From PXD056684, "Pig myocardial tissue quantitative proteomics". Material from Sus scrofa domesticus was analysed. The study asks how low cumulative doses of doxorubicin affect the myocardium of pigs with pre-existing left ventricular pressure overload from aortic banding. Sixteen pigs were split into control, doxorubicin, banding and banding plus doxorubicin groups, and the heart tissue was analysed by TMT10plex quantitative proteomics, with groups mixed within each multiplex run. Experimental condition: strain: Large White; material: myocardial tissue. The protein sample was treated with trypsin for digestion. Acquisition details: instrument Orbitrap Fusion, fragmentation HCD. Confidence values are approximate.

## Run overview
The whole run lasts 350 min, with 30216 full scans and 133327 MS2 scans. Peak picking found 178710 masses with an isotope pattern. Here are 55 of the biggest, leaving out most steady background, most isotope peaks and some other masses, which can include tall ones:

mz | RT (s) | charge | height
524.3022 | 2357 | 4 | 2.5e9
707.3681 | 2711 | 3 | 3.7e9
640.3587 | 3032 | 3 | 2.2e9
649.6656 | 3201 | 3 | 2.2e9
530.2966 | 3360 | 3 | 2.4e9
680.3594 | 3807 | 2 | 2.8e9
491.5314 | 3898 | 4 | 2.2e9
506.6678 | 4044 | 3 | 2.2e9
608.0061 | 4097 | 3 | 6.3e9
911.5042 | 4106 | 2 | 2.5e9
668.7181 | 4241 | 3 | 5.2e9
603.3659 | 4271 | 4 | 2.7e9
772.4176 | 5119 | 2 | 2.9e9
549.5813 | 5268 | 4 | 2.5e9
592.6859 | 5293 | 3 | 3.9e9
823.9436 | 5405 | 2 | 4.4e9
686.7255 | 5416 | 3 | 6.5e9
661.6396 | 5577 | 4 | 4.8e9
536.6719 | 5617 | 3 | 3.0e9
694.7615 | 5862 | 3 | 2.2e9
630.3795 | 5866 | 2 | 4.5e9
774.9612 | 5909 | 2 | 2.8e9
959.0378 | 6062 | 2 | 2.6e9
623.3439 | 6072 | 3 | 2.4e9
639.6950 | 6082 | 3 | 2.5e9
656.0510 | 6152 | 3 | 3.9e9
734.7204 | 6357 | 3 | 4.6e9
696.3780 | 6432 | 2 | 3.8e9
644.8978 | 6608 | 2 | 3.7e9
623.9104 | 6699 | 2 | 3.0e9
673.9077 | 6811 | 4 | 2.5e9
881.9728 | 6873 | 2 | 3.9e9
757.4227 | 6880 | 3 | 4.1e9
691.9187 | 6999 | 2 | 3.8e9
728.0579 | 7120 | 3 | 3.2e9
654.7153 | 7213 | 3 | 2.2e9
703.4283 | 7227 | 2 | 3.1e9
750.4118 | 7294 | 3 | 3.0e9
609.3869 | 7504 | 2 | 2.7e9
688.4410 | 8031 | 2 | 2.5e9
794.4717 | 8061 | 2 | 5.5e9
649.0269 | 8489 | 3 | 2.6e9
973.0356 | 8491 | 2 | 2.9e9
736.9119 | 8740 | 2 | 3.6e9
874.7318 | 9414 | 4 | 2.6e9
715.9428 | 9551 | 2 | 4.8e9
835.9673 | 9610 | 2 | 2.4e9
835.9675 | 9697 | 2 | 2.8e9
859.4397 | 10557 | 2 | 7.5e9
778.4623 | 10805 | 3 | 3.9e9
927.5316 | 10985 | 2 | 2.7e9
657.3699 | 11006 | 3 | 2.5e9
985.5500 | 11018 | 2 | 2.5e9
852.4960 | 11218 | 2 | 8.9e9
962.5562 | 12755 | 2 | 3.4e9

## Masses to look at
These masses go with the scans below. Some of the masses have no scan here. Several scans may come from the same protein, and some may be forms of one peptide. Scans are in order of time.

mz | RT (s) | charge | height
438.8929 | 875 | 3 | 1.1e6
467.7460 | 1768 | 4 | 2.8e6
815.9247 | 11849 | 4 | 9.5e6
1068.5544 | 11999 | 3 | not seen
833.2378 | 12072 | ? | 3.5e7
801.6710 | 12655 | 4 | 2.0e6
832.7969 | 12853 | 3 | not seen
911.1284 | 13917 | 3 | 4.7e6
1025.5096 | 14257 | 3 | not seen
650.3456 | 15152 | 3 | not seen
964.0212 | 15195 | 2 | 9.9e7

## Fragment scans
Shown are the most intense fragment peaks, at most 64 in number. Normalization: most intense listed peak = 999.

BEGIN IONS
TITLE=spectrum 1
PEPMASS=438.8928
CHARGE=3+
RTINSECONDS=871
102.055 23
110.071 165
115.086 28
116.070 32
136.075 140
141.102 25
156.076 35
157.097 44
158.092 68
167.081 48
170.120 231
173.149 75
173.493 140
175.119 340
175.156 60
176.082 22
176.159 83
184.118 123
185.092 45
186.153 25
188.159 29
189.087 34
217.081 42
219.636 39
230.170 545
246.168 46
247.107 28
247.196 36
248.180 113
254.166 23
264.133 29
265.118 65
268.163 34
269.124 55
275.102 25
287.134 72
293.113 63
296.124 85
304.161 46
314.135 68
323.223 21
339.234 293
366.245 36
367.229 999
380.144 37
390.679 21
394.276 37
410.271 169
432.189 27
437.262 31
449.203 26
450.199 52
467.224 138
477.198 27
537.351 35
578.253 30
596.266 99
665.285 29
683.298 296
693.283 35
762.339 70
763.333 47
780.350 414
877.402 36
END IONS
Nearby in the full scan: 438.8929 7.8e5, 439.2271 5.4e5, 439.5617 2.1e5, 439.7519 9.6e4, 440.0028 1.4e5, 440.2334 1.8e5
Potential peptides:
1. (tmt)-HAPPSEYER: 0.99
Peak annotations: 102.06 (imm E); 110.07 (imm H); 136.08 (imm Y); 157.10 (int. PS-CO); 158.09 (y1-NH3); 167.08 (int. PS-H2O); 175.12 (y1); 184.12 (b1(2+)); 185.09 (int. PS); 189.09 (int. SE-CO); 217.08 (int. SE); 219.64 (b2(2+)); 230.17 (tag ion); 265.12 (int. EY-CO); 268.16 (b3(2+)); 275.10 (int. EY-H2O); 287.13 (y2-NH3); 293.11 (int. EY); 296.12 (int. PSE-H2O); 304.16 (y2); 314.14 (int. PSE); 339.23 (a1); 367.23 (b1); 380.14 (int. SEY); 390.68 (y6(2+)); 410.27 (a2); 450.20 (y3-NH3); 467.22 (y3); 477.20 (int. PSEY); 578.25 (y4-H2O); 596.27 (y4); 665.29 (y5-H2O); 683.30 (y5); 762.34 (y6-H2O); 780.35 (y6); 877.40 (y7)

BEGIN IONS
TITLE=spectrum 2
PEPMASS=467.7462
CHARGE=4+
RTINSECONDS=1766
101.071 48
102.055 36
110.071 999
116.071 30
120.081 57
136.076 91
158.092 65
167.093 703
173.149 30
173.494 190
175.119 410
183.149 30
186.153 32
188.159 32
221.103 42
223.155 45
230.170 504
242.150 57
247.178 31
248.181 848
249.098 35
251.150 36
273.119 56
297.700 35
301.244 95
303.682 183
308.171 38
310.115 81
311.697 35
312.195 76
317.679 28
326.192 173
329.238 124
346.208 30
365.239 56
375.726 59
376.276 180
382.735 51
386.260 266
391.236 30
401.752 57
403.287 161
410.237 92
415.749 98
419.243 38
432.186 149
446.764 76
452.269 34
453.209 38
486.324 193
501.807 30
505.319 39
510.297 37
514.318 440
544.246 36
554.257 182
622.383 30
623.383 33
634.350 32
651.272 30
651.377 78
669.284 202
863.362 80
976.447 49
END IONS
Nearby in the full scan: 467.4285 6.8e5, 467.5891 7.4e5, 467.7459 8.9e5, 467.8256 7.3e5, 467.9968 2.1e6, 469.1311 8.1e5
Potential peptides:
1. (tmt)-VGQHLQLH(cam)DTYDR: 0.75
Peak annotations: 101.07 (imm Q); 110.07 (imm H); 136.08 (imm Y); 158.09 (y1-NH3); 175.12 (y1); 223.16 (int. HL-CO); 230.17 (tag ion); 242.15 (int. LQ); 251.15 (int. HL); 273.12 (y2-NH3); 301.24 (a1); 308.17 (int. LH(cam)); 310.12 (int. H(cam)D); 317.68 (b4-NH3(2+)); 326.19 (b4(2+)); 329.24 (b1); 382.74 (b5(2+)); 386.26 (b2); 432.19 (y6(2+)); 446.76 (b6(2+)); 453.21 (y3); 486.32 (a3); 514.32 (b3); 544.25 (y8-NH3(2+)); 554.26 (y4); 623.38 (a4); 634.35 (b4-NH3); 651.27 (y5-H2O); 651.38 (b4); 669.28 (y5); 863.36 (y6); 976.45 (y7)

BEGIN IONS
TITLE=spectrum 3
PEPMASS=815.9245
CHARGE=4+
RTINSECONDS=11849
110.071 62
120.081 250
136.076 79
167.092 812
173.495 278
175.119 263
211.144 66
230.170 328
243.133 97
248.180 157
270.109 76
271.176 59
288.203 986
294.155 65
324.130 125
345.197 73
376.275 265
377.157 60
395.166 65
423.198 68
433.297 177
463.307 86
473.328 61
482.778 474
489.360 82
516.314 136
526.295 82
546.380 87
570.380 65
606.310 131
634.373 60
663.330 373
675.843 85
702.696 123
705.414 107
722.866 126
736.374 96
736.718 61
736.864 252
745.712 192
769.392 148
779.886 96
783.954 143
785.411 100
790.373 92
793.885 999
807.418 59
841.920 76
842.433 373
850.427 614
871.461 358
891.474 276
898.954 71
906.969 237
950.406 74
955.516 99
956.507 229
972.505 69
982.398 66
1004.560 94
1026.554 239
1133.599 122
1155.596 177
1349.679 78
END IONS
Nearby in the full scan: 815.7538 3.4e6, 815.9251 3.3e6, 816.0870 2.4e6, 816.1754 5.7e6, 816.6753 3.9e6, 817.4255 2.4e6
Potential peptides:
1. (tmt)-DK(tmt)FDSC(cam)NFNLIVH(cam)EAIGPGDLDLR: 0.90
Peak annotations: 110.07 (imm H); 120.08 (imm F); 175.12 (y1); 230.17 (tag ion); 270.11 (int. PGD); 271.18 (y2-NH3); 288.20 (y2); 294.16 (int. VH(cam)); 324.13 (int. H(cam)E); 345.20 (b1); 377.16 (int. H(cam)EA-H2O); 395.17 (int. H(cam)EA); 423.20 (int. VH(cam)E); 482.78 (b4(2+)); 516.31 (y4); 526.30 (b5(2+)); 606.31 (b6(2+)); 663.33 (b7(2+)); 702.70 (b13(3+)); 736.86 (b8(2+)); 745.71 (b14(3+)); 769.39 (b15(3+)); 785.41 (y7); 793.89 (b9(2+)); 841.92 (b10-NH3(2+)); 842.43 (y8); 850.43 (b10(2+)); 906.97 (b11(2+)); 955.52 (y9); 956.51 (b12(2+)); 1026.55 (y10); 1155.60 (y11); 1349.68 (y12)

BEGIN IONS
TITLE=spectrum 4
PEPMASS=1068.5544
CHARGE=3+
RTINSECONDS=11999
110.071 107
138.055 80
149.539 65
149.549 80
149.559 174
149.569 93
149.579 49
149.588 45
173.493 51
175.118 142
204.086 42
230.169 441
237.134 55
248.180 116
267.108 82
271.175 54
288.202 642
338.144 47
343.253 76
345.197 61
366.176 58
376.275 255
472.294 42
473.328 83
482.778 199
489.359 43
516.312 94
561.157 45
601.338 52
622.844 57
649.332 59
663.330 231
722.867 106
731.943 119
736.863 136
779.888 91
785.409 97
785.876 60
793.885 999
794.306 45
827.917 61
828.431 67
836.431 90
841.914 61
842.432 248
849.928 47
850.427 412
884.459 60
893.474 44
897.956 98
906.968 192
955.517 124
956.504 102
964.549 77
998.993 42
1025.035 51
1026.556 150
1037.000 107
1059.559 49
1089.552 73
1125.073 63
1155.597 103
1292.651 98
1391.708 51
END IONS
Relative to scan 3, the neutral mass is about 57.03 Da lighter. Shared peaks include scan 3's y1, y2, y4, y7, y8, y9, y10 and y11. Moved by the same mass: scan 3's y12 to 1292.65.
Potential peptides:
1. (tmt)-DK(tmt)FDSC(cam)NFNLIVHEAIGPGDLDLR: 0.99
Peak annotations: 110.07 (imm H); 175.12 (y1); 230.17 (tag ion); 237.13 (int. VH); 267.11 (int. HE); 271.18 (y2-NH3); 288.20 (y2); 338.14 (int. HEA); 345.20 (b1); 366.18 (int. VHE); 482.78 (b4(2+)); 516.31 (y4); 663.33 (b7(2+)); 736.86 (b8(2+)); 785.41 (y7); 793.89 (b9(2+)); 841.91 (b10-NH3(2+)); 842.43 (y8); 850.43 (b10(2+)); 897.96 (b11-H2O(2+)); 906.97 (b11(2+)); 955.52 (y9); 956.50 (b12(2+)); 964.55 (b4); 1025.04 (b13(2+)); 1026.56 (y10); 1089.55 (b14(2+)); 1125.07 (b15(2+)); 1155.60 (y11); 1292.65 (y12)

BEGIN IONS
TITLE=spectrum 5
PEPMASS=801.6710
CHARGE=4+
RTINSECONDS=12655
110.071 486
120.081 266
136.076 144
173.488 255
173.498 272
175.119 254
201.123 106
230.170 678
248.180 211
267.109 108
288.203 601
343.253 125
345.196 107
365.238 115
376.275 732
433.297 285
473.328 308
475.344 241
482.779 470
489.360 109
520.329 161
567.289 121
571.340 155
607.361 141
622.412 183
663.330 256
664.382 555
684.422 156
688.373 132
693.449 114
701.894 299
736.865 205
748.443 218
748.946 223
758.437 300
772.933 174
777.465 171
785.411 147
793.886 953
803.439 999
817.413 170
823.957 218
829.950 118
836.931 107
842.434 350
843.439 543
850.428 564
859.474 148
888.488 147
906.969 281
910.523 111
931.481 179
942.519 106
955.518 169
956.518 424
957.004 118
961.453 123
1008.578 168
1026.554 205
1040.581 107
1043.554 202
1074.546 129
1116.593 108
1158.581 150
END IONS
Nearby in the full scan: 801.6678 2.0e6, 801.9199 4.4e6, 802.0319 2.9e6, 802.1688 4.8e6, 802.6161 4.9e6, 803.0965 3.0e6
Same neutral mass as scan 4, at another charge, but 11 min later. Shared peaks include that scan's b10(2+), b11(2+), y1, y2, y7, y8, y9 and y10.
Potential peptides:
1. (tmt)-DK(tmt)FDSC(cam)NFNLIVHEAIGPGDLDLR: 0.99
Peak annotations: 110.07 (imm H); 120.08 (imm F); 175.12 (y1); 230.17 (tag ion); 288.20 (y2); 345.20 (b1); 482.78 (b4(2+)); 663.33 (b7(2+)); 736.87 (b8(2+)); 785.41 (y7); 793.89 (b9(2+)); 842.43 (y8); 850.43 (b10(2+)); 906.97 (b11(2+)); 955.52 (y9); 1026.55 (y10)

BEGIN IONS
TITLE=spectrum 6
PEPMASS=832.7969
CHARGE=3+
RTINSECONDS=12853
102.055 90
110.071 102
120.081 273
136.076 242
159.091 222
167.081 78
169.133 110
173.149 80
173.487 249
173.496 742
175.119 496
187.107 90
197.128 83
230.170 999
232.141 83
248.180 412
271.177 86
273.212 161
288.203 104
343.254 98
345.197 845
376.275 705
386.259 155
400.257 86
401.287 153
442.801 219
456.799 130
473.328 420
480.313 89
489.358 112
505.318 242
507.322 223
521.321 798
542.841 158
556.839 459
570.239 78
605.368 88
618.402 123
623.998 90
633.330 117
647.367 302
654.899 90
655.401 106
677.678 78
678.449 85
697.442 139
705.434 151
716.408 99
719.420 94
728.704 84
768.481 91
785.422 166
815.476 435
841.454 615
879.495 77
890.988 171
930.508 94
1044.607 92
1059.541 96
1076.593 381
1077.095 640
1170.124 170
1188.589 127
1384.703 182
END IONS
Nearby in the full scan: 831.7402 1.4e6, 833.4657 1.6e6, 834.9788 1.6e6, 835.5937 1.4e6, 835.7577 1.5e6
Potential peptides:
1. (tmt)-DPK(tmt)LEAPVEEDVWEILR: 0.99
Peak annotations: 102.06 (imm E); 159.09 (imm W); 175.12 (y1); 230.17 (tag ion); 271.18 (y2-NH3); 288.20 (y2); 345.20 (b1); 400.26 (b3(2+)); 401.29 (y3); 456.80 (b4(2+)); 521.32 (b5(2+)); 556.84 (b6(2+)); 570.24 (int. PVEED); 605.37 (b7(2+)); 654.90 (b8(2+)); 655.40 (b8(2+) M+1); 697.44 (int. PK(tmt)LE); 716.41 (y5); 719.42 (b9(2+)); 768.48 (int. PK(tmt)LEA); 815.48 (y6); 841.45 (b11(2+)); 890.99 (b12(2+)); 930.51 (y7); 1059.54 (y8); 1076.59 (y16(2+)); 1077.10 (y16(2+) M+1); 1188.59 (y9); 1384.70 (y11)

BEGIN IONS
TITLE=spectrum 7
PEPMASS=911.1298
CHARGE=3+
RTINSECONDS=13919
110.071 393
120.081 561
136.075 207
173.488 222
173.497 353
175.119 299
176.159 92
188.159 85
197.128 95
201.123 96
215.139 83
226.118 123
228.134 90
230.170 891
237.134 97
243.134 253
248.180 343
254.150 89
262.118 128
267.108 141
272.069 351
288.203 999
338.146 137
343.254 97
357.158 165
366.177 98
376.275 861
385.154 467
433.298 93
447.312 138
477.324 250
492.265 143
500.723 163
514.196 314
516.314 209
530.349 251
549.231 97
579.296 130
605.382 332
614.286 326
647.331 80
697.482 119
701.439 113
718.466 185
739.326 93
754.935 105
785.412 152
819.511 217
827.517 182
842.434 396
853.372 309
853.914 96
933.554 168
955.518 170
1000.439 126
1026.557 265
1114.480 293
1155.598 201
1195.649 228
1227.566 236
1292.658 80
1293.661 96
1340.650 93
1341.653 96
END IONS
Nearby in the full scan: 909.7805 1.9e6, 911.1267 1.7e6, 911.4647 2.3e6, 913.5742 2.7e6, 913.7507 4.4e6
Against scan 4, the neutral mass is about 472.27 Da lighter. Recurring here: scan 4's y2, y4, y7, y8, y9, y10, y11 and y12. Shifted by that mass: scan 4's b4 to 492.27 (b2 here).
Potential peptides:
1. (tmt)-FDSC(cam)NFNLIVHEAIGPGDLDLR: 0.99
Peak annotations: 110.07 (imm H); 120.08 (imm F); 175.12 (y1); 230.17 (tag ion); 288.20 (y2); 338.15 (int. HEA); 366.18 (int. VHE); 492.27 (b2); 516.31 (y4); 579.30 (b3); 739.33 (b4); 785.41 (y7); 842.43 (y8); 853.37 (b5); 955.52 (y9); 1000.44 (b6); 1026.56 (y10); 1114.48 (b7); 1155.60 (y11); 1227.57 (b8); 1292.66 (y12); 1293.66 (y12 M+1); 1340.65 (b9); 1341.65 (b9 M+1)

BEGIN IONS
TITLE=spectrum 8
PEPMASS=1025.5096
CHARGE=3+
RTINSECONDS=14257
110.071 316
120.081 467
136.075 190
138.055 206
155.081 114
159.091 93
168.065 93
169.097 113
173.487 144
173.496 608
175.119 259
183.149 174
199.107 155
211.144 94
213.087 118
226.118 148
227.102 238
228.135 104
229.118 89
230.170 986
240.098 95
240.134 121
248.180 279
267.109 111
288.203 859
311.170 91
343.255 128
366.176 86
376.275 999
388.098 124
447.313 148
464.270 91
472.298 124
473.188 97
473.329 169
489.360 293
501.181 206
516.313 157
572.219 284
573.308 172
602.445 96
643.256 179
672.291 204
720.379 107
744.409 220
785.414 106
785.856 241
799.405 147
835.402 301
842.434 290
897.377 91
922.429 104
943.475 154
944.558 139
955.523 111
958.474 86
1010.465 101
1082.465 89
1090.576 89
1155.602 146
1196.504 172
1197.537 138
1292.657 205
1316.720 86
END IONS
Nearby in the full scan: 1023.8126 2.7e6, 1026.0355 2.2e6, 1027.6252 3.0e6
Relative to scan 4, this peptide measures about 129.13 Da lighter. Recurring here: scan 4's y1, y2, y4, y7, y8, y9, y11 and y12. Shifted by that mass, divided by the ion's charge: that scan's b4 to 835.40, b8(2+) to 672.29, b10(2+) to 785.86.
Potential peptides:
1. (tmt)-DK(succ)FDSC(cam)NFNLIVHEAIGPGDLDLR: 0.90
Peak annotations: 110.07 (imm H); 120.08 (imm F); 175.12 (y1); 230.17 (tag ion); 288.20 (y2); 366.18 (int. VHE); 516.31 (y4); 573.31 (b2); 672.29 (b8(2+)); 720.38 (b3); 785.41 (y7); 785.86 (b10(2+)); 835.40 (b4); 842.43 (y8); 922.43 (b5); 955.52 (y9); 1082.47 (b6); 1155.60 (y11); 1196.50 (b7); 1292.66 (y12)

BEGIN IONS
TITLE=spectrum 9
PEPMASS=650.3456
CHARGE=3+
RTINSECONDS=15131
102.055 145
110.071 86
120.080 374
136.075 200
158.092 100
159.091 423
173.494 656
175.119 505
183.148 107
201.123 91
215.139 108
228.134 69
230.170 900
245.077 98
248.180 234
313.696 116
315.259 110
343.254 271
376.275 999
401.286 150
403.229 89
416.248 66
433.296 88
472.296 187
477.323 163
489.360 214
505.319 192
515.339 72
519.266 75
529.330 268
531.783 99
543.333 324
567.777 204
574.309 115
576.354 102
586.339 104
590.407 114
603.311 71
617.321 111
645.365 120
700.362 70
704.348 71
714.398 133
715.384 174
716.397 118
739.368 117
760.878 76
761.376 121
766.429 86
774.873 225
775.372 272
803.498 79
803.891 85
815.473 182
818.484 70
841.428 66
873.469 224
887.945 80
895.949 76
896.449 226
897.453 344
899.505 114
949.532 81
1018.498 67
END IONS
Compared with scan 6, this peptide measures about 547.35 Da lighter. Recurring here: scan 6's y1, y3 and y6.
Potential peptides:
1. (tmt)-LEAPVEEDVWEILR + a sodium ion in place of a proton (+21.982 Da) (site open): 0.90
Peak annotations: 102.06 (imm E); 158.09 (y1-NH3); 159.09 (imm W); 175.12 (y1); 230.17 (tag ion); 315.26 (a1); 343.25 (b1); 401.29 (y3); 472.30 (b2); 515.34 (a3); 543.33 (b3); 739.37 (y12(2+)); 803.89 (y13(2+)); 815.47 (y6)

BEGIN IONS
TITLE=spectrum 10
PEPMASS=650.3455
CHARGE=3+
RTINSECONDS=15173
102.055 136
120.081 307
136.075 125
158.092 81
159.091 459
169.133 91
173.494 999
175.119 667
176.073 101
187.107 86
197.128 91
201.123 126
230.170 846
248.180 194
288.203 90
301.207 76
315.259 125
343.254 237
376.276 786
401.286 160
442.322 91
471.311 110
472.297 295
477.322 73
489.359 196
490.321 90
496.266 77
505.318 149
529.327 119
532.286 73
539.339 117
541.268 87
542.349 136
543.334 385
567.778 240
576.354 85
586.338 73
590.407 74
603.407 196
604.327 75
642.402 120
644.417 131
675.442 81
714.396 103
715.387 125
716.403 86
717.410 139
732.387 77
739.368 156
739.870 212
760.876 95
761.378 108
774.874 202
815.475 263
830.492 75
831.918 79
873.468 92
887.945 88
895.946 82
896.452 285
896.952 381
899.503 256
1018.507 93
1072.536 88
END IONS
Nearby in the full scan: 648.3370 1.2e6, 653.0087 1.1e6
The same precursor as scan 9. Recurring here: that scan's b1, b2, b3, y1, y3, y6 and y12(2+).
Potential peptides:
1. (tmt)-LEAPVEEDVWEILR + a sodium ion in place of a proton (+21.982 Da) (site open): 0.90
Peak annotations: 102.06 (imm E); 158.09 (y1-NH3); 159.09 (imm W); 175.12 (y1); 230.17 (tag ion); 288.20 (y2); 315.26 (a1); 343.25 (b1); 401.29 (y3); 472.30 (b2); 541.27 (y8(2+)); 543.33 (b3); 716.40 (y5); 739.37 (y12(2+)); 739.87 (y12(2+) M+1); 815.48 (y6)

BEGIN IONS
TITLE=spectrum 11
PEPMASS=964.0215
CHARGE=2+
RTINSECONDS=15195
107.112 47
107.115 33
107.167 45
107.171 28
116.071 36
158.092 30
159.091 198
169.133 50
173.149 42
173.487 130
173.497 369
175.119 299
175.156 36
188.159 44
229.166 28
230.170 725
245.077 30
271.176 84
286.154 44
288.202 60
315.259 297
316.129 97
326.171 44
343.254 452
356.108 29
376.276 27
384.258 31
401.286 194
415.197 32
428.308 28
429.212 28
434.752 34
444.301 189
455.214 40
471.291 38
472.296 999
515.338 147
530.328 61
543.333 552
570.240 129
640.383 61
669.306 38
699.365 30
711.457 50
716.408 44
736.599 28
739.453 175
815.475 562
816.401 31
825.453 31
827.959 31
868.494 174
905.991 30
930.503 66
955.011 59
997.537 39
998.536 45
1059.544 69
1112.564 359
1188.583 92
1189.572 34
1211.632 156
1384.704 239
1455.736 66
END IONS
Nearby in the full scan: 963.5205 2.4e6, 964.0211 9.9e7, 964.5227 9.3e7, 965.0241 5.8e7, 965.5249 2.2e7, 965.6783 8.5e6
Compared with scan 10, this peptide measures about 21.99 Da lighter. The peaks in common include scan 10's b1, b2, b3, y1, y2, y3, y5 and y6.
Potential peptides:
1. (tmt)-LEAPVEEDVWEILR: 0.99
Peak annotations: 158.09 (y1-NH3); 159.09 (imm W); 175.12 (y1); 230.17 (tag ion); 245.08 (int. ED); 271.18 (y2-NH3); 286.15 (int. VW); 288.20 (y2); 315.26 (a1); 316.13 (int. WE); 326.17 (int. PVE); 343.25 (b1); 384.26 (y3-NH3); 401.29 (y3); 415.20 (int. VWE); 429.21 (int. WEI); 444.30 (a2); 455.21 (int. PVEE); 472.30 (b2); 515.34 (a3); 530.33 (y4); 543.33 (b3); 570.24 (int. PVEED); 640.38 (b4); 669.31 (int. PVEEDV); 711.46 (a5); 716.41 (y5); 739.45 (b5); 815.48 (y6); 868.49 (b6); 930.50 (y7); 955.01 (p-H2O(2+)); 997.54 (b7); 998.54 (b7 M+1); 1059.54 (y8); 1112.56 (b8); 1188.58 (y9); 1211.63 (b9); 1384.70 (y11); 1455.74 (y12)

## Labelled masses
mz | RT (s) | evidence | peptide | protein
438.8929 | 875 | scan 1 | (tmt)-HAPPSEYER | Myosin-binding protein C, cardiac-type (A0A8D0S2S8)
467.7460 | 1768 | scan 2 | (tmt)-VGQHLQLH(cam)DTYDR (uncertain) | Myosin-binding protein C, cardiac-type (A0A8D0S2S8), if the peptide is right
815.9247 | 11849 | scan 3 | (tmt)-DK(tmt)FDSC(cam)NFNLIVH(cam)EAIGPGDLDLR | Myosin-binding protein C, cardiac-type (A0A8D0S2S8)
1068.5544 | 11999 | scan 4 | (tmt)-DK(tmt)FDSC(cam)NFNLIVHEAIGPGDLDLR | Myosin-binding protein C, cardiac-type (A0A8D0S2S8)
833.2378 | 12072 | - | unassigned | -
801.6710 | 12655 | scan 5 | (tmt)-DK(tmt)FDSC(cam)NFNLIVHEAIGPGDLDLR | Myosin-binding protein C, cardiac-type (A0A8D0S2S8)
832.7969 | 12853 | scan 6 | (tmt)-DPK(tmt)LEAPVEEDVWEILR | Myosin-binding protein C, cardiac-type (A0A8D0S2S8)
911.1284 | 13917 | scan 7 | (tmt)-FDSC(cam)NFNLIVHEAIGPGDLDLR | Myosin-binding protein C, cardiac-type (A0A8D0S2S8)
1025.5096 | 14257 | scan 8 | (tmt)-DK(succ)FDSC(cam)NFNLIVHEAIGPGDLDLR | Myosin-binding protein C, cardiac-type (A0A8D0S2S8)
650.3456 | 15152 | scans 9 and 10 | (tmt)-LEAPVEEDVWEILR with a sodium ion in place of a proton (+21.982 Da) (unlocalised) | Myosin-binding protein C, cardiac-type (A0A8D0S2S8)
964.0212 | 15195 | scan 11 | (tmt)-LEAPVEEDVWEILR | Myosin-binding protein C, cardiac-type (A0A8D0S2S8)

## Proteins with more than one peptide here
- Scans 1, 3, 4, 5, 6, 7, 8, 9, 10 and 11: 5 peptides of Myosin-binding protein C, cardiac-type (A0A8D0S2S8). These scans cover residues 243-266 and 308-333 of its 1274 residues. Scan 2 may belong here too.